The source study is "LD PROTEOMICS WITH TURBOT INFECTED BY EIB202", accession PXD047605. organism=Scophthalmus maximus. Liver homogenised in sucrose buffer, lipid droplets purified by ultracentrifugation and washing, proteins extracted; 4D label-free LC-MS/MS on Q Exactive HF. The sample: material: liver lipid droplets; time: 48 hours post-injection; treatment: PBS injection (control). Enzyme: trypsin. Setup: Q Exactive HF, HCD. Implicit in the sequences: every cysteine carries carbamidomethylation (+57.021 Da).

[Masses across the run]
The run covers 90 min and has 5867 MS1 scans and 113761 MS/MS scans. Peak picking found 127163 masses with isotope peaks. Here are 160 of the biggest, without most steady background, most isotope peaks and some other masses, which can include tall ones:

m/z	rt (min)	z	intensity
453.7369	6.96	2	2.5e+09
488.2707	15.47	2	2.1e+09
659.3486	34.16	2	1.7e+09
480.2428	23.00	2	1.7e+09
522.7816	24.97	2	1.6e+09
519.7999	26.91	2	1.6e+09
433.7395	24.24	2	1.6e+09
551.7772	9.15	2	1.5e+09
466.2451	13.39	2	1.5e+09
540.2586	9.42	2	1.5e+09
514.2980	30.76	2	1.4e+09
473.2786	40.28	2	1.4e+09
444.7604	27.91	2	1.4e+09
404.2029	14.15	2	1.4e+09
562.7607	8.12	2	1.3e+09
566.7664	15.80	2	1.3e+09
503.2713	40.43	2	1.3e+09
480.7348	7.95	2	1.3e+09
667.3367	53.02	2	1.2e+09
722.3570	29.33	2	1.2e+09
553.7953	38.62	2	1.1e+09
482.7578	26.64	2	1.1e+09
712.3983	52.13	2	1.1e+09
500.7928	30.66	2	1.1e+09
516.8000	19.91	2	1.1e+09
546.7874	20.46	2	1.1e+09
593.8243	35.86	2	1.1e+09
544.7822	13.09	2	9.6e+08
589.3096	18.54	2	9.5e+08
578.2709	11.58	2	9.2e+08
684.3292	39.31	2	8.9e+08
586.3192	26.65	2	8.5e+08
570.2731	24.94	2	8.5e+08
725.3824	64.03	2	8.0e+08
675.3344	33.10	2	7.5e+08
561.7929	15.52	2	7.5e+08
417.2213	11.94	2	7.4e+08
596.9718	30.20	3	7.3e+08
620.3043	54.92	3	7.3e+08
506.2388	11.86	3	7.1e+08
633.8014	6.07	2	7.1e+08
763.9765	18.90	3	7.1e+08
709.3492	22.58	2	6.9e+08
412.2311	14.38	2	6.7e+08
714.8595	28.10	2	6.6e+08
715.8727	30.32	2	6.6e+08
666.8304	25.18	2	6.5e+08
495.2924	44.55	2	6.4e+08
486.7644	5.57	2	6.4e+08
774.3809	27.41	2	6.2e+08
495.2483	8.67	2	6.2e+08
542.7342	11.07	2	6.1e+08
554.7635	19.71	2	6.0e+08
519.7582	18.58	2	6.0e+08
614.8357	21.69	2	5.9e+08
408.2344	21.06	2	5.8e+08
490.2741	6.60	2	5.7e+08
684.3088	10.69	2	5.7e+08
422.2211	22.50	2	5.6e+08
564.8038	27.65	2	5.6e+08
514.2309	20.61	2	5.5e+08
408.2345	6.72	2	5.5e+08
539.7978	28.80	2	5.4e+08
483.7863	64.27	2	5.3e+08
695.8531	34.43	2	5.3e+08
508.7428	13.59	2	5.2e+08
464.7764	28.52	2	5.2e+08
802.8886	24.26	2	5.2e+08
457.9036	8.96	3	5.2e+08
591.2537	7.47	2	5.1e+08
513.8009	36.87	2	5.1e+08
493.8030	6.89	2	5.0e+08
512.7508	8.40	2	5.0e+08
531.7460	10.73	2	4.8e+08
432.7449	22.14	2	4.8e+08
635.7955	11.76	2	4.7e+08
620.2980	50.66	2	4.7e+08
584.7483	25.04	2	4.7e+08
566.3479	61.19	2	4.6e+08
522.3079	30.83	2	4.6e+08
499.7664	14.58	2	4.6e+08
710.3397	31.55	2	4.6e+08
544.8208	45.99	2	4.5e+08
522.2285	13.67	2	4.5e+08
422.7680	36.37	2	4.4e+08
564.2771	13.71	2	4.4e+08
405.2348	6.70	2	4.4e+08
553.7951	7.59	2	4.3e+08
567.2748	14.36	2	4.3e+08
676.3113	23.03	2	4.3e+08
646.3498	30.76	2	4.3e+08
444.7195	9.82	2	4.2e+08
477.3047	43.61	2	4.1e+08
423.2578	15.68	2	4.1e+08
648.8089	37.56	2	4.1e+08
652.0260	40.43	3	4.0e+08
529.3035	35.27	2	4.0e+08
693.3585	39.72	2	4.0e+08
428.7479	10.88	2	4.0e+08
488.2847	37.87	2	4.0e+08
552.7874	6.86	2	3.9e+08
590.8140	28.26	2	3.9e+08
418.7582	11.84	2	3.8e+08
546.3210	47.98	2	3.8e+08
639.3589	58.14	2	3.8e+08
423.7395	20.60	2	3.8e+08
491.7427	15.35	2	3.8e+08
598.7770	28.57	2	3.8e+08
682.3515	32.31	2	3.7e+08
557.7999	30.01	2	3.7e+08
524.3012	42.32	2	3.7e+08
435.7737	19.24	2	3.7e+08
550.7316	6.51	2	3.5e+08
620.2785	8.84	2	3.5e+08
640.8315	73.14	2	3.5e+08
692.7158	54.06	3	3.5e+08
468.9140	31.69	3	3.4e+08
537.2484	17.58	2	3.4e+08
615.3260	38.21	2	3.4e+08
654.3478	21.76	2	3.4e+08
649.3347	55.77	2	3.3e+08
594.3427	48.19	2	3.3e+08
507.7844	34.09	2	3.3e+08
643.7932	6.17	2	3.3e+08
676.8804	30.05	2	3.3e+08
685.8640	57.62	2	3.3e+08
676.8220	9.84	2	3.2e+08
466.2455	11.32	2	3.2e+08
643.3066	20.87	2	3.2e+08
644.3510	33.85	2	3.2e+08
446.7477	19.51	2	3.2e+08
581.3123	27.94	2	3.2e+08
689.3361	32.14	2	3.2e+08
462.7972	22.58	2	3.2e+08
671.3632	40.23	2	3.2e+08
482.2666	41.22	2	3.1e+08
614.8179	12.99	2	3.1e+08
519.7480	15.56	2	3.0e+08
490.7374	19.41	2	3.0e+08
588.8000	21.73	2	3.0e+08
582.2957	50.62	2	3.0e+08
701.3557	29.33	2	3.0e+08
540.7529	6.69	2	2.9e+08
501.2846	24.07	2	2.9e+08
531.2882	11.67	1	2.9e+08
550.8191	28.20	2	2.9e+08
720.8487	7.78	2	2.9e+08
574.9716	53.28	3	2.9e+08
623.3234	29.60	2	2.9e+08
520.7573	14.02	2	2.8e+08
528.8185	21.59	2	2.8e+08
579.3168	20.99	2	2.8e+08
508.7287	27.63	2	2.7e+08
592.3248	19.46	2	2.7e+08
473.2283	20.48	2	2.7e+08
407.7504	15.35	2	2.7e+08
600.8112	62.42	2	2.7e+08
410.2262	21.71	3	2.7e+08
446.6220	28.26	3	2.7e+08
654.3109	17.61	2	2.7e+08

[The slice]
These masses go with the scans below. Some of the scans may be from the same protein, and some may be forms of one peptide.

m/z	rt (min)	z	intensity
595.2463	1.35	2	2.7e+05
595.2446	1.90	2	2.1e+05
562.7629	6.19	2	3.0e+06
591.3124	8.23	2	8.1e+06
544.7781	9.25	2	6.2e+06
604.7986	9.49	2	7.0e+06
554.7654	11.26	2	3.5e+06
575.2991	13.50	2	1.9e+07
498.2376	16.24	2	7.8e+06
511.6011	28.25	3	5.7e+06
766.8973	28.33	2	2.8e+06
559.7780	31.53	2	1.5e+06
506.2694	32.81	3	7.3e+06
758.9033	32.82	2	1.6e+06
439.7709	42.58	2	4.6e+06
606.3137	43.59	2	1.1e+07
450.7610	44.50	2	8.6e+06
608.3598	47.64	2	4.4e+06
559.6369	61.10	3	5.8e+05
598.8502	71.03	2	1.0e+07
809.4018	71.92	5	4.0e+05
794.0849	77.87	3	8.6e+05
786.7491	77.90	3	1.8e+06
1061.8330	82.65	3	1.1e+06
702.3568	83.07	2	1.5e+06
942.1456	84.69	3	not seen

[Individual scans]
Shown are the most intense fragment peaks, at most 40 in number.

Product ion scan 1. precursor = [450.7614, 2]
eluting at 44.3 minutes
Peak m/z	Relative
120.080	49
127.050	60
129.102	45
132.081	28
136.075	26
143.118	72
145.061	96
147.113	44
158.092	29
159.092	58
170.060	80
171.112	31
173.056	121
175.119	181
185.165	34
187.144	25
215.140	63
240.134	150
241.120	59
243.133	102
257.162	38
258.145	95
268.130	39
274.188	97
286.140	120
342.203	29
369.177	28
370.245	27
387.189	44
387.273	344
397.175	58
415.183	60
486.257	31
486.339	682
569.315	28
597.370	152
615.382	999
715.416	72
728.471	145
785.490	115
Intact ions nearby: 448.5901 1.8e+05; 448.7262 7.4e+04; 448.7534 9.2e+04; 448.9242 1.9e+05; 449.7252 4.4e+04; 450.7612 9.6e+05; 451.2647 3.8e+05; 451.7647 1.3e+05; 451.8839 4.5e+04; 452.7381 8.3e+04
Putative peptide: N[+0.9840]GLEVLVR
Confidence in the match: confident, 99%
Source protein: Mitochondrial 2-oxoglutarate/malate carrier protein (slc25a11, A0A8D2ZW05)
Peak labels: 175.119 y1 | 274.188 y2 | 387.273 y3 | 486.339 y4 | 615.382 y5 | 728.471 y6 | 785.490 y7 | 173.056 b2 | 286.140 b3 | 415.183 b4 | 158.092 y1-NH3 | 257.162 y2-NH3 | 370.245 y3-NH3 | 597.370 y5-H2O | 268.130 b3-H2O | 397.175 b4-H2O | 145.061 a2 | 258.145 a3 | 387.189 a4 | 143.118 int GL-CO | 171.112 int GL | 215.140 int LE-CO | 243.133 int LE | 342.203 int LEV

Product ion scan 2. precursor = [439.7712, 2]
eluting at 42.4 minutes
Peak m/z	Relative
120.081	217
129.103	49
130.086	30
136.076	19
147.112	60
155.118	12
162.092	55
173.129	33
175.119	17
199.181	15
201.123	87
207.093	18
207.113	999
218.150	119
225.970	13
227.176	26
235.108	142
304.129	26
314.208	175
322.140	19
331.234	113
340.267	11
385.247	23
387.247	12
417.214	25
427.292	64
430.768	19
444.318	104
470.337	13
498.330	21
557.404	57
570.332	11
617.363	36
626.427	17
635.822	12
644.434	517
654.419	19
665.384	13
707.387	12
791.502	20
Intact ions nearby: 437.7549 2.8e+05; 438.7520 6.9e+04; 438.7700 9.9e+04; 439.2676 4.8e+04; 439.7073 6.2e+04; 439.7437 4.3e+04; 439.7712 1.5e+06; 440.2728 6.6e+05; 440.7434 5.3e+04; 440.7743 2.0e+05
Putative peptide: SFSIIIAK
Confidence in the match: confident, 99%
Source protein: Carnitine O-palmitoyltransferase 2, mitochondrial (F2P81_006041, A0A6A4TCB8)
Peak labels: 147.112 y1 | 218.150 y2 | 331.234 y3 | 444.318 y4 | 557.404 y5 | 644.434 y6 | 791.502 y7 | 235.108 b2 | 322.140 b3 | 129.103 y1-H2O | 130.086 y1-NH3 | 201.123 y2-NH3 | 314.208 y3-NH3 | 427.292 y4-NH3 | 626.427 y6-H2O | 387.247 y7-H2O 2+ | 304.129 b3-H2O | 417.214 b4-H2O | 207.113 a2 | 430.768 precursor-H2O 2+ | 199.181 int II-CO | 227.176 int II | 120.081 Imm-F

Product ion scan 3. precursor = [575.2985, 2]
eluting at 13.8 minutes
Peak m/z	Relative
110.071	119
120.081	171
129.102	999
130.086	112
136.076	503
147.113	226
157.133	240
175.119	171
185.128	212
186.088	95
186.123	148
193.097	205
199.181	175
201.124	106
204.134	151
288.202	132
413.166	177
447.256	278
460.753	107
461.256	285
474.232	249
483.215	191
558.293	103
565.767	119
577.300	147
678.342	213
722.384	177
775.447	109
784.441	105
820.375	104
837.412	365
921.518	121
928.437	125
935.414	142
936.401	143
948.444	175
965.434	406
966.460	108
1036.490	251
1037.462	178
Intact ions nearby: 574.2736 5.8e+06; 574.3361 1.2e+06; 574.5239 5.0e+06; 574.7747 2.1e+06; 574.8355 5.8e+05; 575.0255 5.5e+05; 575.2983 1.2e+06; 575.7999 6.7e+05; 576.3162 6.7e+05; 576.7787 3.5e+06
Putative peptide: LAQDFQSGVGK
Confidence in the match: confident, 99%
Source protein: Carnitine O-palmitoyltransferase 2, mitochondrial (F2P81_006041, A0A6A4TCB8)
Peak labels: 147.113 y1 | 204.134 y2 | 447.256 y5 | 722.384 y7 | 837.412 y8 | 185.128 b2 | 129.102 y1-H2O | 130.086 y1-NH3 | 186.123 y2-H2O | 558.293 y6-NH3 | 948.444 y9-NH3 | 474.232 y9-H2O 2+ | 157.133 a2 | 120.081 Imm-F

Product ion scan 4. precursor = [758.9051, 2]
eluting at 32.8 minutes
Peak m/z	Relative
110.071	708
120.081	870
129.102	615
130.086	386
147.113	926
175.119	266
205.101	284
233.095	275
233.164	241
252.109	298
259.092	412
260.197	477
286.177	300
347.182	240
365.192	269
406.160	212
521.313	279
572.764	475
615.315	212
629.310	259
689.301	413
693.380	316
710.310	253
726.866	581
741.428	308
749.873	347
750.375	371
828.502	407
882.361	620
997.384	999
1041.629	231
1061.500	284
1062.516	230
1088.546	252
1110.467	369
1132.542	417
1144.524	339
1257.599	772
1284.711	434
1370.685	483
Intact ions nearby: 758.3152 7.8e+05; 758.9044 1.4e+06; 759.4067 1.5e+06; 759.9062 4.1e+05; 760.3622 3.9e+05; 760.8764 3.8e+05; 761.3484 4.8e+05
Putative peptide: MTGADGRPPNFLLK
Confidence in the match: probable, 90%
Source protein: Mitochondrial 2-oxoglutarate/malate carrier protein (slc25a11, A0A8D2ZW05)
Peak labels: 147.113 y1 | 260.197 y2 | 828.502 y7 | 1041.629 y9 | 521.313 y9 2+ | 1284.711 y12 | 693.380 y13 2+ | 233.095 b2 | 689.301 b7 | 1144.524 b11 | 572.764 b11 2+ | 1257.599 b12 | 629.310 b12 2+ | 1370.685 b13 | 129.102 y1-H2O | 130.086 y1-NH3 | 205.101 a2 | 750.375 precursor-NH3 2+ | 120.081 Imm-F

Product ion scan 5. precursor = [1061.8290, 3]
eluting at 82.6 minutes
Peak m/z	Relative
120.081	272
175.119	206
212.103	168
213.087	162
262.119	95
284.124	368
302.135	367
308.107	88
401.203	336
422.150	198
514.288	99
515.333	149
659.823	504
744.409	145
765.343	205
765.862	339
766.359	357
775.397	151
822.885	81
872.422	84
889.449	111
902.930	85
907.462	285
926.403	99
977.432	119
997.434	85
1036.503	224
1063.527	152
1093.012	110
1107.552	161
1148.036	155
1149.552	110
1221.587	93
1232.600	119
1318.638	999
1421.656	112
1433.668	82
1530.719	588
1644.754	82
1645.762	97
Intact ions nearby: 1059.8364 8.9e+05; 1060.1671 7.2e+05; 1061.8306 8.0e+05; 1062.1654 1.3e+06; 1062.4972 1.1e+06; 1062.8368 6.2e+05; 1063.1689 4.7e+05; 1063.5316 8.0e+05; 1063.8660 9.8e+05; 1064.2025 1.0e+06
Putative peptide: DSVVLNFNPFVCFNPDPNAEYNDQLVR
Confidence in the match: confident, 99%
Source protein: Carnitine O-palmitoyltransferase 2, mitochondrial (F2P81_006041, A0A6A4TCB8)
Peak labels: 175.119 y1 | 515.333 y4 | 907.462 y7 | 1036.503 y8 | 1107.552 y9 | 1221.587 y10 | 1318.638 y11 | 659.823 y11 2+ | 1433.668 y12 | 1530.719 y13 | 765.862 y13 2+ | 1644.754 y14 | 822.885 y14 2+ | 1148.036 y19 2+ | 302.135 b3 | 401.203 b4 | 514.288 b5 | 775.397 b7 | 889.449 b8 | 284.124 b3-H2O | 872.422 b8-NH3 | 212.103 int NP | 213.087 int PD | 262.119 int NF | 308.107 int CF | 422.150 int CFN | 765.343 int PFVCFN | 120.081 Imm-F | 766.359 y13 2+ isotope | 1645.762 y14 isotope

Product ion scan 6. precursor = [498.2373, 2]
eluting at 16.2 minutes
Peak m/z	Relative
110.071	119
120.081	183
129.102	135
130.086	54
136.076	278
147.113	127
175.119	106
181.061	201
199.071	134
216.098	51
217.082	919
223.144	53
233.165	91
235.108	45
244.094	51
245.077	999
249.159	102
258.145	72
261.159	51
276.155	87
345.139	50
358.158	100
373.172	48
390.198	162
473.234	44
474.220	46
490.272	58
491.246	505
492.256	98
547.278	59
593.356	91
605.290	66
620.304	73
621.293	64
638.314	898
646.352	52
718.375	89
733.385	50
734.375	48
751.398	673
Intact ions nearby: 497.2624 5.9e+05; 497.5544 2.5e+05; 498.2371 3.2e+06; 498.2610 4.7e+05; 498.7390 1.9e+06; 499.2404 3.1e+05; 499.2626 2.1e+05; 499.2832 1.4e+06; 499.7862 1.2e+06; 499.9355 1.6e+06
Putative peptide: DELFTNEK
Confidence in the match: confident, 99%
Source protein: Carnitine O-palmitoyltransferase 2, mitochondrial (F2P81_006041, A0A6A4TCB8)
Peak labels: 147.113 y1 | 276.155 y2 | 390.198 y3 | 491.246 y4 | 638.314 y5 | 751.398 y6 | 245.077 b2 | 358.158 b3 | 129.102 y1-H2O | 130.086 y1-NH3 | 258.145 y2-H2O | 373.172 y3-NH3 | 473.234 y4-H2O | 474.220 y4-NH3 | 620.304 y5-H2O | 621.293 y5-NH3 | 733.385 y6-H2O | 734.375 y6-NH3 | 217.082 a2 | 216.098 int TN | 233.165 int LF-CO | 244.094 int NE | 261.159 int LF | 345.139 int TNE | 120.081 Imm-F

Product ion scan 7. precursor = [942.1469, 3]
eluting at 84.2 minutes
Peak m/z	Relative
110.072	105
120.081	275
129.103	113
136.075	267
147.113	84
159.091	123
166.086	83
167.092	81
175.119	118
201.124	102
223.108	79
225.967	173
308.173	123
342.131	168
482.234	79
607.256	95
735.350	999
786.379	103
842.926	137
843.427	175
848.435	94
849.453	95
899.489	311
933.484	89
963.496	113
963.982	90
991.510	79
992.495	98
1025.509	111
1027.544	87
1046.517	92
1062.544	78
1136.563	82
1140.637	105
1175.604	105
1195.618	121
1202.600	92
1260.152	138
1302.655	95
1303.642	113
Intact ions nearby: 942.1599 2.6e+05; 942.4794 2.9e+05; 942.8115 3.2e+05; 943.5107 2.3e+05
Putative peptide: none found

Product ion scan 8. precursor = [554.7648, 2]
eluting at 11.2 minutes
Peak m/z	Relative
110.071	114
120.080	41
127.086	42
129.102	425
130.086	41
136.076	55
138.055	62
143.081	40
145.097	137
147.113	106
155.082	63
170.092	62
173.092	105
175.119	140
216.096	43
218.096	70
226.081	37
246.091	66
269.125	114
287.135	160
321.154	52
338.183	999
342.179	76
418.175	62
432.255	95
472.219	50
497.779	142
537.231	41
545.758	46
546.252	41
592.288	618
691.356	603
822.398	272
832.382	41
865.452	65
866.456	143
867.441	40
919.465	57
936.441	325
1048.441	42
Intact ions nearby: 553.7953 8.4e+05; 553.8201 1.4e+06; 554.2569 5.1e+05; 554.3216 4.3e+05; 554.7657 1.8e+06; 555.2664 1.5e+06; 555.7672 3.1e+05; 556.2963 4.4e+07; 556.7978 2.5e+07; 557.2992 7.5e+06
Putative peptide: ATNMVCSAVR
Confidence in the match: confident, 99%
Source protein: Carnitine O-palmitoyltransferase 2, mitochondrial (F2P81_006041, A0A6A4TCB8)
Peak labels: 175.119 y1 | 432.255 y4 | 592.288 y5 | 691.356 y6 | 822.398 y7 | 936.441 y8 | 173.092 b2 | 287.135 b3 | 418.175 b4 | 155.082 b2-H2O | 269.125 b3-H2O | 145.097 a2 | 545.758 precursor-H2O 2+ | 546.252 precursor-NH3 2+ | 216.096 int TN | 218.096 int NM-CO | 246.091 int NM

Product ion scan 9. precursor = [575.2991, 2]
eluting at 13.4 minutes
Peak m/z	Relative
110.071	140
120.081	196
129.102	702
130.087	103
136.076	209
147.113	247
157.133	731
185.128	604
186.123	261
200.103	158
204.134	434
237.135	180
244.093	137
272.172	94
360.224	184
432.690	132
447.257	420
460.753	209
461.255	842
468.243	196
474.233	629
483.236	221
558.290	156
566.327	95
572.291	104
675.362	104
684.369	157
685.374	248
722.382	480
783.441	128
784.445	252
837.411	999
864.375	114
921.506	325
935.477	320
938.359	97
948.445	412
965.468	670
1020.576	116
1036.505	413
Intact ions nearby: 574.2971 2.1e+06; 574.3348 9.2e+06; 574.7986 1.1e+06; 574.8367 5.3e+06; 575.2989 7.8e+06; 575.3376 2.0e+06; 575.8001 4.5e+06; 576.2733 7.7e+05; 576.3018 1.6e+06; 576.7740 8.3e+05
The same precursor as scan 3 and at about the same time. Shared peaks include scan 3's b2, y1, y2, y5, y7 and y8.
Putative peptide: LAQDFQSGVGK
Confidence in the match: confident, 99%
Source protein: Carnitine O-palmitoyltransferase 2, mitochondrial (F2P81_006041, A0A6A4TCB8)
Peak labels: 147.113 y1 | 204.134 y2 | 360.224 y4 | 447.257 y5 | 722.382 y7 | 837.411 y8 | 965.468 y9 | 483.236 y9 2+ | 1036.505 y10 | 185.128 b2 | 129.102 y1-H2O | 130.087 y1-NH3 | 186.123 y2-H2O | 558.290 y6-NH3 | 948.445 y9-NH3 | 474.233 y9-H2O 2+ | 157.133 a2 | 200.103 int AQ | 244.093 int QD | 120.081 Imm-F

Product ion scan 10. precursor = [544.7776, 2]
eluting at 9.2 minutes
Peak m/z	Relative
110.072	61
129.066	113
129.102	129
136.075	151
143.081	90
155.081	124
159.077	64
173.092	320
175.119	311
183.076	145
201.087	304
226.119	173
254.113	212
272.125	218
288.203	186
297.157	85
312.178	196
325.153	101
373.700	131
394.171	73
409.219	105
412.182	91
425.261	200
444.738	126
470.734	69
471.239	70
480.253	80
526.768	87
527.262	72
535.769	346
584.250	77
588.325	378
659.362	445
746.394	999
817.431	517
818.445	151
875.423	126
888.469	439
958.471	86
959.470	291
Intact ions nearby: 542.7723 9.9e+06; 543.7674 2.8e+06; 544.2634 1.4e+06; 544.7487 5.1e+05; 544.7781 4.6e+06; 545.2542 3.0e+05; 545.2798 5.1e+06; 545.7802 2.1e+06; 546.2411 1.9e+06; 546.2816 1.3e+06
Putative peptide: EAAASAYLHR
Confidence in the match: confident, 99%
Source protein: Carnitine O-palmitoyltransferase 2, mitochondrial (F2P81_006041, A0A6A4TCB8)
Peak labels: 175.119 y1 | 312.178 y2 | 425.261 y3 | 588.325 y4 | 659.362 y5 | 746.394 y6 | 373.700 y6 2+ | 817.431 y7 | 409.219 y7 2+ | 888.469 y8 | 444.738 y8 2+ | 480.253 y9 2+ | 201.087 b2 | 272.125 b3 | 183.076 b2-H2O | 254.113 b3-H2O | 325.153 b4-H2O | 412.182 b5-H2O | 173.092 a2 | 535.769 precursor-H2O 2+ | 143.081 int AA | 159.077 int AS | 110.072 Imm-H | 136.075 Imm-Y

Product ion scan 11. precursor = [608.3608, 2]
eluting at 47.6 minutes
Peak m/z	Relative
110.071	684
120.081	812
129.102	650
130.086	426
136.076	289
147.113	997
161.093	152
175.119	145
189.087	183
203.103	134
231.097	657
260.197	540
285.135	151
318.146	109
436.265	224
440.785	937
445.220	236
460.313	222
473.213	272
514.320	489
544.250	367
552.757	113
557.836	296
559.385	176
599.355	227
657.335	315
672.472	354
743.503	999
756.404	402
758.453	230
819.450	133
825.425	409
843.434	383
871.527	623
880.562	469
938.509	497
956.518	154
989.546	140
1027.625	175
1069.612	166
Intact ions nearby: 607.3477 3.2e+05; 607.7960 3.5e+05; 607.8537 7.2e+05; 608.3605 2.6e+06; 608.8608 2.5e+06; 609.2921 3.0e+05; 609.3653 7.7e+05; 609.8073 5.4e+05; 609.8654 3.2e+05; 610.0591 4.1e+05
Putative peptide: TSFHALVSILK
Confidence in the match: confident, 99%
Source protein: Mitochondrial 2-oxoglutarate/malate carrier protein (slc25a11, A0A8D2ZW05)
Peak labels: 147.113 y1 | 260.197 y2 | 460.313 y4 | 559.385 y5 | 672.472 y6 | 743.503 y7 | 880.562 y8 | 440.785 y8 2+ | 1027.625 y9 | 514.320 y9 2+ | 557.836 y10 2+ | 189.087 b2 | 473.213 b4 | 544.250 b5 | 657.335 b6 | 756.404 b7 | 843.434 b8 | 956.518 b9 | 1069.612 b10 | 129.102 y1-H2O | 130.086 y1-NH3 | 318.146 b3-H2O | 825.425 b8-H2O | 938.509 b9-H2O | 161.093 a2 | 445.220 a4 | 599.355 precursor-H2O 2+ | 285.135 int FH | 110.071 Imm-H | 120.081 Imm-F

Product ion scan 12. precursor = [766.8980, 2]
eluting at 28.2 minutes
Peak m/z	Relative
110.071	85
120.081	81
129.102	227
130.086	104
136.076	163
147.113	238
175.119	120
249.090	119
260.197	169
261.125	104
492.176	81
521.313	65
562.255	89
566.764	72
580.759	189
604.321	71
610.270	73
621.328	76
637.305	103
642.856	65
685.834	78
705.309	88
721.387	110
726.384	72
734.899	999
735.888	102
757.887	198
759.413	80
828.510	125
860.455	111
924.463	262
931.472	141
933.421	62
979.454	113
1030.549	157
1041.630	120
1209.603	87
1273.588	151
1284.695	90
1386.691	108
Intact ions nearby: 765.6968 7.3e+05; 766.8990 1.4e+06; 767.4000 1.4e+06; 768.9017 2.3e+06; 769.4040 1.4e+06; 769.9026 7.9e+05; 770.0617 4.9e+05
Against scan 4, this peptide measures about 15.99 Da heavier. Recurring here: that scan's y1, y2, y7, y9, y9 2+ and y12. Moved by the same mass, divided by the ion's charge: scan 4's b11 2+ to 580.759, b12 to 1273.588, b12 2+ to 637.305, b13 to 1386.691.
Putative peptide: M[+15.9949]TGADGRPPNFLLK
Confidence in the match: probable, 90%
Source protein: Mitochondrial 2-oxoglutarate/malate carrier protein (slc25a11, A0A8D2ZW05)
Peak labels: 147.113 y1 | 260.197 y2 | 828.510 y7 | 1041.630 y9 | 521.313 y9 2+ | 1284.695 y12 | 642.856 y12 2+ | 249.090 b2 | 492.176 b5 | 705.309 b7 | 580.759 b11 2+ | 1273.588 b12 | 637.305 b12 2+ | 1386.691 b13 | 129.102 y1-H2O | 130.086 y1-NH3 | 1209.603 b12-CH4SO | 734.899 precursor-CH4SO 2+ | 757.887 precursor-H2O 2+ | 120.081 Imm-F

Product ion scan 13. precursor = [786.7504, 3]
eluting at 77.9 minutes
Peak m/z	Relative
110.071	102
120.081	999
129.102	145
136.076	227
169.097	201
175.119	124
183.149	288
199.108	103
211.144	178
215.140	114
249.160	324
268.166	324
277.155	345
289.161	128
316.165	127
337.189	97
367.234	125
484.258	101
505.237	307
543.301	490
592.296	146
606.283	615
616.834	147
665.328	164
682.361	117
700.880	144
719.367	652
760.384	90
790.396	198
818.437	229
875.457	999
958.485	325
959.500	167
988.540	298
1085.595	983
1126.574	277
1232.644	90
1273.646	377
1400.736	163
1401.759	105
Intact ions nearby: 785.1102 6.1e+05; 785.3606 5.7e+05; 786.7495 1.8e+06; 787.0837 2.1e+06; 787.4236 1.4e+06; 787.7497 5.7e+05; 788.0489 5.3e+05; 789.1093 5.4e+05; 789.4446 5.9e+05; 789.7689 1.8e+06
Putative peptide: YILSDPTPAPAFPLGVLTSENR
Confidence in the match: confident, 99%
Source protein: Carnitine O-palmitoyltransferase 2, mitochondrial (F2P81_006041, A0A6A4TCB8)
Peak labels: 175.119 y1 | 289.161 y2 | 505.237 y4 | 606.283 y5 | 719.367 y6 | 818.437 y7 | 875.457 y8 | 988.540 y9 | 1085.595 y10 | 543.301 y10 2+ | 616.834 y11 2+ | 700.880 y13 2+ | 277.155 b2 | 592.296 b5 | 790.396 b7 | 958.485 b9 | 1126.574 b11 | 1273.646 b12 | 249.160 a2 | 169.097 int PA | 183.149 int PL-CO | 199.108 int PT | 211.144 int PL | 215.140 int LT | 268.166 int PLG | 316.165 int PAF | 337.189 int PAPA | 367.234 int PLGV | 484.258 int PAPAF | 120.081 Imm-F | 136.076 Imm-Y

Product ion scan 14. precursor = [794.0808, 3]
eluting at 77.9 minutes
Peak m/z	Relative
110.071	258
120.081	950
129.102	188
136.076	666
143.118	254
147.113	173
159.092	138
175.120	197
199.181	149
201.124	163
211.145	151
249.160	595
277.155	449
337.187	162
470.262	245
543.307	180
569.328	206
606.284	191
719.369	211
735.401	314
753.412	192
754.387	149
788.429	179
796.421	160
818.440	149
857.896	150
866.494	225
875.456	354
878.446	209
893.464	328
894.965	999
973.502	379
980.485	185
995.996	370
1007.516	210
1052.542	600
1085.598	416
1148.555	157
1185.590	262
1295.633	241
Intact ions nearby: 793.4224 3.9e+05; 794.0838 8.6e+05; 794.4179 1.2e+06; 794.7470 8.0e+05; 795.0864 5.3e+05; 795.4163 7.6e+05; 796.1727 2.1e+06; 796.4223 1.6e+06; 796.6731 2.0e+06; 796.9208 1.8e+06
Putative peptide: YILSDPTPAPAFPLGVLTSENR with a sodium ion in place of a proton (+21.982 Da); the site is not settled
Confidence in the match: possible, 40%
Source protein: Carnitine O-palmitoyltransferase 2, mitochondrial (F2P81_006041, A0A6A4TCB8), if the peptide is right
Peak labels: 175.120 y1 | 606.284 y5 | 719.369 y6 | 818.440 y7 | 875.456 y8 | 1085.598 y10 | 543.307 y10 2+ | 995.996 y19 2+ | 1052.542 y20 2+ | 277.155 b2 | 980.485 b9 | 1148.555 b11 | 1295.633 b12 | 249.160 a2 | 201.124 int LS | 211.145 int PL | 337.187 int PAPA | 120.081 Imm-F | 136.076 Imm-Y

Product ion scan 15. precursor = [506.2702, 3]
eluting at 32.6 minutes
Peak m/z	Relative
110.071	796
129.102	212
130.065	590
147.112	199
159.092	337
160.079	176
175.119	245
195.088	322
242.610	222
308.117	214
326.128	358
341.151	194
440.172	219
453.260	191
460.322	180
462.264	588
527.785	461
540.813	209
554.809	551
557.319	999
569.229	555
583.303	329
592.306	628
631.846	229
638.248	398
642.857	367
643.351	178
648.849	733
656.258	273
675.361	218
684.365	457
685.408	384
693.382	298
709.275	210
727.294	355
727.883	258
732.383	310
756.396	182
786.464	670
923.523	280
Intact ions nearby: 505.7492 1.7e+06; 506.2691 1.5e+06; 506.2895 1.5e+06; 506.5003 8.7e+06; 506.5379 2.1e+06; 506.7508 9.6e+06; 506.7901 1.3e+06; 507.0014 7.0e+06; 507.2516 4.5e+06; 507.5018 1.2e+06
Putative peptide: MTGADGRPPNFLLK
Confidence in the match: possible, 60%
Source protein: Mitochondrial 2-oxoglutarate/malate carrier protein (slc25a11, A0A8D2ZW05), if the peptide is right
Peak labels: 147.112 y1 | 642.857 y12 2+ | 693.382 y13 2+ | 129.102 y1-H2O | 684.365 y13-H2O 2+
Another precursor seems to contribute: HGMWGSALEMHTKPWVR/4 at m/z 506.50, with 175.119 y1 | 195.088 b2 | 326.128 b3 | 557.319 y4 | 569.229 b5 | 656.258 b6 | 727.294 b7 | 786.464 y6 | 923.523 y7

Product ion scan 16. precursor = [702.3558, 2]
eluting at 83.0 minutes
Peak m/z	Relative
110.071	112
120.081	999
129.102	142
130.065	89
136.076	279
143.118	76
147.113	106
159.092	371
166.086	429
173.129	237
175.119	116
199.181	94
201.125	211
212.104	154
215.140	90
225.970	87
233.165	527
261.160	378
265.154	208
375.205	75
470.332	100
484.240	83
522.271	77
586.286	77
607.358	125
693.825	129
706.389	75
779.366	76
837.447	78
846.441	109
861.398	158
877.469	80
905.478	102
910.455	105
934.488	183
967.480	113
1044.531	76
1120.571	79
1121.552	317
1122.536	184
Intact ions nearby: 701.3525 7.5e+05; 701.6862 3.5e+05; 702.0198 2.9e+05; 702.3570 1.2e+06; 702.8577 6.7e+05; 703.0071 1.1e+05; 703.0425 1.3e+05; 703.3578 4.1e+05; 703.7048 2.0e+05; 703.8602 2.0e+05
Putative peptide: FLFGGLAGM[+15.9949]GATVF
Confidence in the match: confident, 99%
Source protein: Mitochondrial 2-oxoglutarate/malate carrier protein (slc25a11, A0A8D2ZW05)
Peak labels: 166.086 y1 | 265.154 y2 | 261.160 b2 | 522.271 b5 | 706.389 b7 | 910.455 b9 | 967.480 b10 | 1121.552 b12-H2O | 233.165 a2 | 173.129 int TV-CO | 201.125 int TV | 375.205 int LFGG | 120.081 Imm-F

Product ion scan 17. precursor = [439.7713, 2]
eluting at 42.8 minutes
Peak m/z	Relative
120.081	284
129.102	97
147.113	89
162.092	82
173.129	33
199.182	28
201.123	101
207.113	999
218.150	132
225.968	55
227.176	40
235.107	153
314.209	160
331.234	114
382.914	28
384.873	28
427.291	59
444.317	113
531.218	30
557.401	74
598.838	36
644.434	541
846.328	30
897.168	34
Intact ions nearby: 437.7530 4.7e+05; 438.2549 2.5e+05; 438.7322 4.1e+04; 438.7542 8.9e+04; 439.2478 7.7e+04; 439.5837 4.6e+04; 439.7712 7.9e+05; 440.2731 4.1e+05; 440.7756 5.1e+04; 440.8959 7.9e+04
The same precursor as scan 2 and at about the same time. Recurring here: that scan's b2, y1, y2, y3, y4, y5 and y6.
Putative peptide: SFSIIIAK
Confidence in the match: confident, 99%
Source protein: Carnitine O-palmitoyltransferase 2, mitochondrial (F2P81_006041, A0A6A4TCB8)
Peak labels: 147.113 y1 | 218.150 y2 | 331.234 y3 | 444.317 y4 | 557.401 y5 | 644.434 y6 | 235.107 b2 | 129.102 y1-H2O | 201.123 y2-NH3 | 314.209 y3-NH3 | 427.291 y4-NH3 | 207.113 a2 | 199.182 int II-CO | 227.176 int II | 120.081 Imm-F

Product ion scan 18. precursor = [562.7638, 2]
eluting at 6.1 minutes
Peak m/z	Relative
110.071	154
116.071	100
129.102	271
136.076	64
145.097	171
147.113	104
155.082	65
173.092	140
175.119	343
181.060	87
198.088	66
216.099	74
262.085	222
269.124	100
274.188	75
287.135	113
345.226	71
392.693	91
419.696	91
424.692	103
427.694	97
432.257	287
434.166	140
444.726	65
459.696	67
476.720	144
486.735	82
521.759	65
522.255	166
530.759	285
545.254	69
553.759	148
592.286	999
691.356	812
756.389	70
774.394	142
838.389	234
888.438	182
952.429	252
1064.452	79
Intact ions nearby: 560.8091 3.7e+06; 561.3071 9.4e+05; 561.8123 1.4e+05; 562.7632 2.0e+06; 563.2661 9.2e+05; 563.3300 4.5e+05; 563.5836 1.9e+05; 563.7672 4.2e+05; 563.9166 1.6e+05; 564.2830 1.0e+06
Compared with scan 8, this peptide measures about 16.00 Da heavier. The peaks in common include that scan's b2, b3, y1, y4, y5 and y6. Shifted by that mass: scan 8's b4 to 434.166, y7 to 838.389, y8 to 952.429.
Putative peptide: ATNM[+15.9949]VCSAVR
Confidence in the match: confident, 99%
Source protein: Carnitine O-palmitoyltransferase 2, mitochondrial (F2P81_006041, A0A6A4TCB8)
Peak labels: 175.119 y1 | 274.188 y2 | 345.226 y3 | 432.257 y4 | 592.286 y5 | 691.356 y6 | 838.389 y7 | 419.696 y7 2+ | 952.429 y8 | 476.720 y8 2+ | 173.092 b2 | 287.135 b3 | 434.166 b4 | 774.394 y7-CH4SO | 888.438 y8-CH4SO | 155.082 b2-H2O | 269.124 b3-H2O | 145.097 a2 | 553.759 precursor-H2O 2+ | 198.088 int TN-H2O | 216.099 int TN | 262.085 int NM[+15.9949]

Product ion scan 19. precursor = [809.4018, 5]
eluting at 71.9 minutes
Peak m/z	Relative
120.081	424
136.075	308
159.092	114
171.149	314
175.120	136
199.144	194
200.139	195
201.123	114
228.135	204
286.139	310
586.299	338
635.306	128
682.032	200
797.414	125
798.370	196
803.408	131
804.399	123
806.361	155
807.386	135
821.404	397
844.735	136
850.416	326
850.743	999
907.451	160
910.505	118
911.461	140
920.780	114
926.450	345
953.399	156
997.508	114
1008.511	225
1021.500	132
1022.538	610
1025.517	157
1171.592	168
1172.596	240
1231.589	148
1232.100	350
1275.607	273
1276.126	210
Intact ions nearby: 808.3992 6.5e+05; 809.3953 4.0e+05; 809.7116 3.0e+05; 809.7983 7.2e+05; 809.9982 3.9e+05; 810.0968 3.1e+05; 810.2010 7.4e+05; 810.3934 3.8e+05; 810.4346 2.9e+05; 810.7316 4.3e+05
Putative peptide: unknown

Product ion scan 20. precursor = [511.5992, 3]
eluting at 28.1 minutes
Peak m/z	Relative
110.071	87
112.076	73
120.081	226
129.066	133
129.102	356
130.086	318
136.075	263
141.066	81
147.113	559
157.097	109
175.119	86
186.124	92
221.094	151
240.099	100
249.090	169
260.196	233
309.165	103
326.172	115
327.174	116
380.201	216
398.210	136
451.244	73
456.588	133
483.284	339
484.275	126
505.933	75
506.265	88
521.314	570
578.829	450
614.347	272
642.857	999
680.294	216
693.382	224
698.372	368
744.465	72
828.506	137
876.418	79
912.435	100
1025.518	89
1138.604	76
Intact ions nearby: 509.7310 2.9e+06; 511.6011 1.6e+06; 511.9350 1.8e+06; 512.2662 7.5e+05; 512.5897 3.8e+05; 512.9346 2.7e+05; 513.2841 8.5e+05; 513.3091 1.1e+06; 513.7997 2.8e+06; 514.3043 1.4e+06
Same neutral mass as scan 12, at another charge and at about the same time. The peaks in common include scan 12's b2, y1, y2, y7, y9 2+ and y12 2+.
Putative peptide: M[+15.9949]TGADGRPPNFLLK
Confidence in the match: confident, 99%
Source protein: Mitochondrial 2-oxoglutarate/malate carrier protein (slc25a11, A0A8D2ZW05)
Peak labels: 147.113 y1 | 260.196 y2 | 828.506 y7 | 521.314 y9 2+ | 578.829 y10 2+ | 614.347 y11 2+ | 642.857 y12 2+ | 693.382 y13 2+ | 249.090 b2 | 129.102 y1-H2O | 130.086 y1-NH3 | 221.094 a2 | 129.066 int GA | 120.081 Imm-F

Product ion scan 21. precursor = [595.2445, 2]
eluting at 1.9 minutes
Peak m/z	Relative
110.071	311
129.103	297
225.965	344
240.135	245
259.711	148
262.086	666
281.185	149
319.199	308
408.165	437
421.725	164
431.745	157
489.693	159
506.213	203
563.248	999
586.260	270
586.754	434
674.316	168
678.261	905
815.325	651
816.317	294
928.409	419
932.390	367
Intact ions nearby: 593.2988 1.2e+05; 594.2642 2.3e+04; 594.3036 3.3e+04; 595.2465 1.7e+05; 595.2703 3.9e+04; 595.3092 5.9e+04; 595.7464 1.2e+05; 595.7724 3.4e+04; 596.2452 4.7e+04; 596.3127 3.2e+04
Putative peptide: NM[+15.9949]LHGDGCNR
Confidence in the match: probable, 85%
Source protein: Carnitine O-palmitoyltransferase 2, mitochondrial (F2P81_006041, A0A6A4TCB8)
Peak labels: 506.213 y4 | 678.261 y6 | 815.325 y7 | 408.165 y7 2+ | 928.409 y8 | 262.086 b2 | 563.248 precursor-CH4SO 2+ | 110.071 Imm-H

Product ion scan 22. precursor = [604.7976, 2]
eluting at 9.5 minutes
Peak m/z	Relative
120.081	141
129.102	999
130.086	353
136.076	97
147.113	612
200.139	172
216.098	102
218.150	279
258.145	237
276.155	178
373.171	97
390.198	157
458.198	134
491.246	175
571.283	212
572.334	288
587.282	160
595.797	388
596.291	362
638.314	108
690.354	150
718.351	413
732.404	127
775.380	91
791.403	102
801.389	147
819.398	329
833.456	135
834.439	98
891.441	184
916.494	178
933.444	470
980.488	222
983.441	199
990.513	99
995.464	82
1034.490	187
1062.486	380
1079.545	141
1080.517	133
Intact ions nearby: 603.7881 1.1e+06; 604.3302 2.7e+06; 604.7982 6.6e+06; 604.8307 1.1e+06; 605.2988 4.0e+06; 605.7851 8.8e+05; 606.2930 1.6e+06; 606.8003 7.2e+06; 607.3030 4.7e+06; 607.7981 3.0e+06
Compared with scan 6, this peptide measures about 213.12 Da heavier. The peaks in common include scan 6's y1, y2, y3, y4 and y5. Shifted by that mass: scan 6's b2 to 458.198 (b4 here), b3 to 571.283 (b5 here).
Putative peptide: GRDELFTNEK
Confidence in the match: confident, 99%
Source protein: Carnitine O-palmitoyltransferase 2, mitochondrial (F2P81_006041, A0A6A4TCB8)
Peak labels: 147.113 y1 | 276.155 y2 | 390.198 y3 | 491.246 y4 | 638.314 y5 | 995.464 y8 | 458.198 b4 | 571.283 b5 | 718.351 b6 | 819.398 b7 | 933.444 b8 | 1062.486 b9 | 129.102 y1-H2O | 130.086 y1-NH3 | 258.145 y2-H2O | 373.171 y3-NH3 | 801.389 b7-H2O | 690.354 a6 | 791.403 a7 | 1034.490 a9 | 595.797 precursor-H2O 2+ | 596.291 precursor-NH3 2+ | 216.098 int TN | 120.081 Imm-F
Another precursor seems to contribute: KVM[+15.9949]TGVAMGVAK/2 at m/z 604.33, with 218.150 y2 | 732.404 y8 | 833.456 y9 | 891.441 b9 | 980.488 y10 | 990.513 b10

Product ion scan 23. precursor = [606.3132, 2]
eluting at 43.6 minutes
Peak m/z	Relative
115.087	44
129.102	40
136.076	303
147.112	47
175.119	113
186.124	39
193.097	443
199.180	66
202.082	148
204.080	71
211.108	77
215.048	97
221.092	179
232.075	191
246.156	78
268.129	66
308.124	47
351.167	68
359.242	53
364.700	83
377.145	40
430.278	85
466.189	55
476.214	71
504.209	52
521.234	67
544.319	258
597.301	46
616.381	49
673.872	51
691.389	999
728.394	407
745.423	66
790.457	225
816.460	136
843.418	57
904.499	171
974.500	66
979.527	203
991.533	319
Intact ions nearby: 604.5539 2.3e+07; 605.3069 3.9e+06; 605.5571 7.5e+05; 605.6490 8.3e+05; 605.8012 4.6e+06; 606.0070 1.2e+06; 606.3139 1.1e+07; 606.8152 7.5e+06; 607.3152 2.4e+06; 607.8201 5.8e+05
Putative peptide: GYSNVFNALAR
Confidence in the match: confident, 99%
Source protein: Mitochondrial 2-oxoglutarate/malate carrier protein (slc25a11, A0A8D2ZW05)
Peak labels: 175.119 y1 | 246.156 y2 | 359.242 y3 | 430.278 y4 | 544.319 y5 | 691.389 y6 | 790.457 y7 | 904.499 y8 | 991.533 y9 | 221.092 b2 | 308.124 b3 | 521.234 b5 | 974.500 y9-NH3 | 504.209 b5-NH3 | 193.097 a2 | 597.301 precursor-H2O 2+ | 202.082 int SN | 136.076 Imm-Y
Another precursor seems to contribute: ACYAEGWLIK/2 at m/z 605.80, with 147.112 y1 | 232.075 b2 | 616.381 y5 | 745.423 y6 | 816.460 y7 | 979.527 y8

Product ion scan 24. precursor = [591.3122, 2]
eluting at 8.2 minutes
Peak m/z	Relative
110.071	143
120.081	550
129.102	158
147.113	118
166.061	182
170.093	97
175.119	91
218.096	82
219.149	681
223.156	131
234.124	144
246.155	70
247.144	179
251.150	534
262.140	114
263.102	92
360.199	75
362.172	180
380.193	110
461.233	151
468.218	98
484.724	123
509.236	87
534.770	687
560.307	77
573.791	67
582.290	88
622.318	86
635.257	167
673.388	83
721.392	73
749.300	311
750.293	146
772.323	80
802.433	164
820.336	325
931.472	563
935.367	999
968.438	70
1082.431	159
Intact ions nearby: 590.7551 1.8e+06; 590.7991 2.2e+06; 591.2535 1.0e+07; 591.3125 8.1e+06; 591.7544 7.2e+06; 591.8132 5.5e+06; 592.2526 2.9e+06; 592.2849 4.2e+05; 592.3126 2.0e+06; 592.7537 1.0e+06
Putative peptide: LHEELVAQDK
Confidence in the match: confident, 99%
Source protein: Carnitine O-palmitoyltransferase 2, mitochondrial (F2P81_006041, A0A6A4TCB8)
Peak labels: 147.113 y1 | 262.140 y2 | 461.233 y4 | 560.307 y5 | 673.388 y6 | 802.433 y7 | 931.472 y8 | 534.770 y9 2+ | 251.150 b2 | 380.193 b3 | 509.236 b4 | 622.318 b5 | 721.392 b6 | 129.102 y1-H2O | 223.156 a2 | 110.071 Imm-H
Another precursor seems to contribute: VFDANCDNAR/2 at m/z 591.25, with 175.119 y1 | 246.155 y2 | 247.144 b2 | 360.199 y3 | 362.172 b3 | 635.257 y5 | 749.300 y6 | 820.336 y7 | 935.367 y8 | 1082.431 y9

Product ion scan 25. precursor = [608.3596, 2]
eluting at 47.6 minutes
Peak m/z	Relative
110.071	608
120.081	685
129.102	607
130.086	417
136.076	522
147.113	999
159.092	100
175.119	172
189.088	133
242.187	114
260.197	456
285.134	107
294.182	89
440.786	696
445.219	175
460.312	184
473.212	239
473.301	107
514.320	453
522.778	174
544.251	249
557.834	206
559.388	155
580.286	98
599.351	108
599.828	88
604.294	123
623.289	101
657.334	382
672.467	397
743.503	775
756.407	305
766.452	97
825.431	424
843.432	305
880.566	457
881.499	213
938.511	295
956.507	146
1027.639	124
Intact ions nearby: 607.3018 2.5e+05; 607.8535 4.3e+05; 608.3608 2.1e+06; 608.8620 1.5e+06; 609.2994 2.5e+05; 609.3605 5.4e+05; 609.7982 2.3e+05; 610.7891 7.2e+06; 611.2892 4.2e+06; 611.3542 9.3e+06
Same precursor as scan 11 and at about the same time. Shared peaks include scan 11's y5, y6, y7, y8, y8 2+, y9, y9 2+ and y10 2+.
Putative peptide: TSFHALVSILK
Confidence in the match: confident, 99%
Source protein: Mitochondrial 2-oxoglutarate/malate carrier protein (slc25a11, A0A8D2ZW05)
Peak labels: 147.113 y1 | 260.197 y2 | 460.312 y4 | 559.388 y5 | 672.467 y6 | 743.503 y7 | 880.566 y8 | 440.786 y8 2+ | 1027.639 y9 | 514.320 y9 2+ | 557.834 y10 2+ | 189.088 b2 | 473.212 b4 | 544.251 b5 | 657.334 b6 | 756.407 b7 | 843.432 b8 | 956.507 b9 | 129.102 y1-H2O | 130.086 y1-NH3 | 242.187 y2-H2O | 825.431 b8-H2O | 938.511 b9-H2O | 445.219 a4 | 599.351 precursor-H2O 2+ | 285.134 int FH | 110.071 Imm-H | 120.081 Imm-F

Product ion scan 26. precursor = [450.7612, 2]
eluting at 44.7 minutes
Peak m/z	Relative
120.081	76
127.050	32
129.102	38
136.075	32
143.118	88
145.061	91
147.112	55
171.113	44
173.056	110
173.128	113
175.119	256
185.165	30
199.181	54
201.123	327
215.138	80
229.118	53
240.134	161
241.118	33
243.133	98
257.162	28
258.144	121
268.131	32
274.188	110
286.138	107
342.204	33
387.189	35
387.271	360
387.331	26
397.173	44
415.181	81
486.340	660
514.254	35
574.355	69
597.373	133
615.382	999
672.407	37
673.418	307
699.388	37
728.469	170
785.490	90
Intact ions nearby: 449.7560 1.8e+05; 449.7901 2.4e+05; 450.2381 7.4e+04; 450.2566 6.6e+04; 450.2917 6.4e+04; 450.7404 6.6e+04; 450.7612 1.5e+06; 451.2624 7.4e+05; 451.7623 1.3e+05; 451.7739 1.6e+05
Same precursor as scan 1 and at about the same time. Shared peaks include scan 1's b4, y1, y2, y3, y4, y5, y6 and y7.
Putative peptide: N[+0.9840]GLEVLVR
Confidence in the match: confident, 99%
Source protein: Mitochondrial 2-oxoglutarate/malate carrier protein (slc25a11, A0A8D2ZW05)
Peak labels: 175.119 y1 | 274.188 y2 | 387.271 y3 | 486.340 y4 | 615.382 y5 | 728.469 y6 | 785.490 y7 | 173.056 b2 | 286.138 b3 | 415.181 b4 | 514.254 b5 | 257.162 y2-NH3 | 597.373 y5-H2O | 268.131 b3-H2O | 397.173 b4-H2O | 145.061 a2 | 258.144 a3 | 387.189 a4 | 143.118 int GL-CO | 171.113 int GL | 201.123 int EV-CO | 215.138 int LE-CO | 229.118 int EV | 243.133 int LE | 342.204 int LEV

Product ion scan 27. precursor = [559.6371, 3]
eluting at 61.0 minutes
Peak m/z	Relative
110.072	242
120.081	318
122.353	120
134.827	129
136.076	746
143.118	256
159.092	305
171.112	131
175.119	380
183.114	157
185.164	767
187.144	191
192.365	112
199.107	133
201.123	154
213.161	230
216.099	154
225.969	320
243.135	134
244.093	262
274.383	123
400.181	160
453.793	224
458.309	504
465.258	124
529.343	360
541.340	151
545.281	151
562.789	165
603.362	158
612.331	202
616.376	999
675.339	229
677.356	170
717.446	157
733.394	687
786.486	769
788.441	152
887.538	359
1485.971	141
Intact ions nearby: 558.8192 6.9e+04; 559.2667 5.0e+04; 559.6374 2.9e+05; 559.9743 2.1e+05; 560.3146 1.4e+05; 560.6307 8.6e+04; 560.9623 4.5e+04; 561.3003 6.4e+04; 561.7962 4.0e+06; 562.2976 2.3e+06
Putative peptide: NEGVGGIYTGLSAGLLR
Confidence in the match: confident, 99%
Source protein: Mitochondrial 2-oxoglutarate/malate carrier protein (slc25a11, A0A8D2ZW05)
Peak labels: 175.119 y1 | 458.309 y4 | 529.343 y5 | 616.376 y6 | 786.486 y8 | 887.538 y9 | 244.093 b2 | 400.181 b4 | 216.099 a2 | 143.118 int GI-CO | 171.112 int GI | 183.114 int LS-H2O | 201.123 int LS | 136.076 Imm-Y

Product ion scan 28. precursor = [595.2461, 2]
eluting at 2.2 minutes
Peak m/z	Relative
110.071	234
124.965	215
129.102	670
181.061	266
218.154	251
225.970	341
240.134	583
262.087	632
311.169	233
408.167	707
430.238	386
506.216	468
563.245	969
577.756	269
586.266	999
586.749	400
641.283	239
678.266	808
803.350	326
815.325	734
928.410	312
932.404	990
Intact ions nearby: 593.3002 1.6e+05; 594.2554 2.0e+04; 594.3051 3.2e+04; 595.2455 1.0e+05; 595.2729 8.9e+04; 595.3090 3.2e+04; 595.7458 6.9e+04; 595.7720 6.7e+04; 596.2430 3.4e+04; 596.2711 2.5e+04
Same precursor as scan 21 and at about the same time. Shared peaks include scan 21's b2, y4, y6, y7, y7 2+ and y8.
Putative peptide: NM[+15.9949]LHGDGCNR
Confidence in the match: probable, 90%
Source protein: Carnitine O-palmitoyltransferase 2, mitochondrial (F2P81_006041, A0A6A4TCB8)
Peak labels: 506.216 y4 | 678.266 y6 | 815.325 y7 | 408.167 y7 2+ | 928.410 y8 | 262.087 b2 | 563.245 precursor-CH4SO 2+ | 110.071 Imm-H

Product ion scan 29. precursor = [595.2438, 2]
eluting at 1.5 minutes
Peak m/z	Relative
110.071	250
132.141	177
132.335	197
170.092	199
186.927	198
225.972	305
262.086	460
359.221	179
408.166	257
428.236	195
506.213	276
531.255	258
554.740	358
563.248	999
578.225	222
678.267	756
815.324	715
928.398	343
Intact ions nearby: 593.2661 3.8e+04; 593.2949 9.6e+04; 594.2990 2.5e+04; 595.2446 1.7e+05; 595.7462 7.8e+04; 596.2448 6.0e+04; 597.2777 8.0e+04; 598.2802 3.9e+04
Same precursor as scan 21 and at about the same time. Shared peaks include that scan's b2, y4, y6, y7, y7 2+ and y8.
Putative peptide: NM[+15.9949]LHGDGCNR
Confidence in the match: probable, 85%
Source protein: Carnitine O-palmitoyltransferase 2, mitochondrial (F2P81_006041, A0A6A4TCB8)
Peak labels: 506.213 y4 | 678.267 y6 | 815.324 y7 | 408.166 y7 2+ | 928.398 y8 | 262.086 b2 | 563.248 precursor-CH4SO 2+ | 110.071 Imm-H

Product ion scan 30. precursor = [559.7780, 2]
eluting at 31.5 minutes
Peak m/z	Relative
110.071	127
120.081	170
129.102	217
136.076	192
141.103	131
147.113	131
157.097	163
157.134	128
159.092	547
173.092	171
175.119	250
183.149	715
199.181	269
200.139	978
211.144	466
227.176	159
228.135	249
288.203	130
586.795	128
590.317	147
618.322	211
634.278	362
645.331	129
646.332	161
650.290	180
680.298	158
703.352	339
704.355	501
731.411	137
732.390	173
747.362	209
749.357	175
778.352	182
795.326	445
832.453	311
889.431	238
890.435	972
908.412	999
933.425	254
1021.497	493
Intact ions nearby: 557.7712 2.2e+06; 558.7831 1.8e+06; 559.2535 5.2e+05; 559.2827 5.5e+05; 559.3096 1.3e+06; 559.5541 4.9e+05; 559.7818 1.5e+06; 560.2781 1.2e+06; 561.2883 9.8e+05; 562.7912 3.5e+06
Putative peptide: PLLDDDQFR
Confidence in the match: confident, 99%
Source protein: Carnitine O-palmitoyltransferase 2, mitochondrial (F2P81_006041, A0A6A4TCB8)
Peak labels: 175.119 y1 | 680.298 y5 | 795.326 y6 | 908.412 y7 | 1021.497 y8 | 211.144 b2 | 183.149 a2 | 120.081 Imm-F

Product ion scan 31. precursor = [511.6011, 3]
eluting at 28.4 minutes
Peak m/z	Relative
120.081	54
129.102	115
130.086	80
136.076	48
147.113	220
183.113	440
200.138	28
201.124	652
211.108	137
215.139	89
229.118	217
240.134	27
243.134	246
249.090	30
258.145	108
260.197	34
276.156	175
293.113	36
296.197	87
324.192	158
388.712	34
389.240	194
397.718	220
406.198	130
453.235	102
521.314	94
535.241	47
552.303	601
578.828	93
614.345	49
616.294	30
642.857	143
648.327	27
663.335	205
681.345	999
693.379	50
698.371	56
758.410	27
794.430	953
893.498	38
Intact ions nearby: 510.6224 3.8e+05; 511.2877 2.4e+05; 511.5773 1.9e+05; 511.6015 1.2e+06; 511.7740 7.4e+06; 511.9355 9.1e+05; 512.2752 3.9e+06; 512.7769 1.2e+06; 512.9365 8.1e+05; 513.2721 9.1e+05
The same neutral mass as scan 12, at another charge and at about the same time. Recurring here: scan 12's b2, y1, y2, y9 2+ and y12 2+.
Putative peptide: M[+15.9949]TGADGRPPNFLLK
Confidence in the match: probable, 90%
Source protein: Mitochondrial 2-oxoglutarate/malate carrier protein (slc25a11, A0A8D2ZW05)
Peak labels: 147.113 y1 | 260.197 y2 | 521.314 y9 2+ | 578.828 y10 2+ | 614.345 y11 2+ | 642.857 y12 2+ | 693.379 y13 2+ | 249.090 b2 | 129.102 y1-H2O | 130.086 y1-NH3 | 120.081 Imm-F
Another precursor seems to contribute: EVIEYLEK/2 at m/z 511.77, with 229.118 b2 | 276.156 y2 | 389.240 y3 | 552.303 y4 | 681.345 y5 | 794.430 y6 | 893.498 y7

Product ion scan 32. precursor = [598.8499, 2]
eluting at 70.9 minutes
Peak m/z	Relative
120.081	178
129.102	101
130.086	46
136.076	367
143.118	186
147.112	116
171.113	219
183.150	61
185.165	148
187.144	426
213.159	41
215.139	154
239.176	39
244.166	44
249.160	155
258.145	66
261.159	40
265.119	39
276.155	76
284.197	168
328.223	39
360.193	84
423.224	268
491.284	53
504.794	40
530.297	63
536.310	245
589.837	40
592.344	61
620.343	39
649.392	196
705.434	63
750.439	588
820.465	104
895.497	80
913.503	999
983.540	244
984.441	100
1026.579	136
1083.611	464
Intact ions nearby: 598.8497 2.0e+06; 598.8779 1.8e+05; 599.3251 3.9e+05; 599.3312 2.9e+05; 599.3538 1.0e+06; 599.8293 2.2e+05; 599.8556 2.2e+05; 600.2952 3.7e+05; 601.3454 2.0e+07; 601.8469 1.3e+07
Putative peptide: LGIYTILFEK
Confidence in the match: confident, 99%
Source protein: Mitochondrial 2-oxoglutarate/malate carrier protein (slc25a11, A0A8D2ZW05)
Peak labels: 147.112 y1 | 276.155 y2 | 423.224 y3 | 536.310 y4 | 649.392 y5 | 750.439 y6 | 913.503 y7 | 1026.579 y8 | 1083.611 y9 | 171.113 b2 | 284.197 b3 | 129.102 y1-H2O | 130.086 y1-NH3 | 258.145 y2-H2O | 895.497 y7-H2O | 504.794 y8-H2O 2+ | 530.297 b5-H2O | 143.118 a2 | 187.144 int TI-CO | 215.139 int TI | 261.159 int LF | 265.119 int YT | 328.223 int TIL | 491.284 int IYTI | 120.081 Imm-F | 136.076 Imm-Y

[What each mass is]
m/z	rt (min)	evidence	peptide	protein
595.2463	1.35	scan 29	NM[+15.9949]LHGDGCNR	Carnitine O-palmitoyltransferase 2, mitochondrial (A0A6A4TCB8)
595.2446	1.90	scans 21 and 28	NM[+15.9949]LHGDGCNR	Carnitine O-palmitoyltransferase 2, mitochondrial (A0A6A4TCB8)
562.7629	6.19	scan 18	ATNM[+15.9949]VCSAVR	Carnitine O-palmitoyltransferase 2, mitochondrial (A0A6A4TCB8)
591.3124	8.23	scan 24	LHEELVAQDK	Carnitine O-palmitoyltransferase 2, mitochondrial (A0A6A4TCB8)
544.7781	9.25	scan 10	EAAASAYLHR	Carnitine O-palmitoyltransferase 2, mitochondrial (A0A6A4TCB8)
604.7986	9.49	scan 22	GRDELFTNEK	Carnitine O-palmitoyltransferase 2, mitochondrial (A0A6A4TCB8)
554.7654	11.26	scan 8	ATNMVCSAVR	Carnitine O-palmitoyltransferase 2, mitochondrial (A0A6A4TCB8)
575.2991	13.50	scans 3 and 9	LAQDFQSGVGK	Carnitine O-palmitoyltransferase 2, mitochondrial (A0A6A4TCB8)
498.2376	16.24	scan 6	DELFTNEK	Carnitine O-palmitoyltransferase 2, mitochondrial (A0A6A4TCB8)
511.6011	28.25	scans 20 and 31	M[+15.9949]TGADGRPPNFLLK	slc25a11
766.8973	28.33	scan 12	M[+15.9949]TGADGRPPNFLLK	slc25a11
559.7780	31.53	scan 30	PLLDDDQFR	Carnitine O-palmitoyltransferase 2, mitochondrial (A0A6A4TCB8)
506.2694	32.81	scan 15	MTGADGRPPNFLLK (uncertain)	slc25a11, if the peptide is right
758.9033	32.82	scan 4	MTGADGRPPNFLLK	slc25a11
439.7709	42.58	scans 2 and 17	SFSIIIAK	Carnitine O-palmitoyltransferase 2, mitochondrial (A0A6A4TCB8)
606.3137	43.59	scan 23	GYSNVFNALAR	slc25a11
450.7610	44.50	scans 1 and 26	N[+0.9840]GLEVLVR	slc25a11
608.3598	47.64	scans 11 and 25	TSFHALVSILK	slc25a11
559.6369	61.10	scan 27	NEGVGGIYTGLSAGLLR	slc25a11
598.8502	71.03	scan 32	LGIYTILFEK	slc25a11
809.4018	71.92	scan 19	unknown	-
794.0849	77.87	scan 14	YILSDPTPAPAFPLGVLTSENR plus a sodium ion in place of a proton (+21.982 Da), site not determined (only a guess)	Carnitine O-palmitoyltransferase 2, mitochondrial (A0A6A4TCB8), if the peptide is right
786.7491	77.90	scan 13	YILSDPTPAPAFPLGVLTSENR	Carnitine O-palmitoyltransferase 2, mitochondrial (A0A6A4TCB8)
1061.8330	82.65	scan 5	DSVVLNFNPFVCFNPDPNAEYNDQLVR	Carnitine O-palmitoyltransferase 2, mitochondrial (A0A6A4TCB8)
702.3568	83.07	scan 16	FLFGGLAGM[+15.9949]GATVF	slc25a11
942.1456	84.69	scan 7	unknown	-

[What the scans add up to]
- Scans 1, 4, 11, 12, 16, 20, 23, 25, 26, 27, 31 and 32: 7 peptides of Mitochondrial 2-oxoglutarate/malate carrier protein (slc25a11, A0A8D2ZW05). These scans cover residues 26-39, 64-91, 100-123, 161-171 and 262-269 of its 315 residues. Scan 15 may belong here too.
- Scans 2, 3, 5, 6, 8, 9, 10, 13, 17, 18, 21, 22, 24, 28, 29 and 30: 11 peptides of Carnitine O-palmitoyltransferase 2, mitochondrial (F2P81_006041, A0A6A4TCB8). These scans cover residues 134-143, 176-184, 189-199, 201-210, 231-267, 336-345, 381-402, 447-456 and 461-468 of its 765 residues. Scan 14 may belong here too.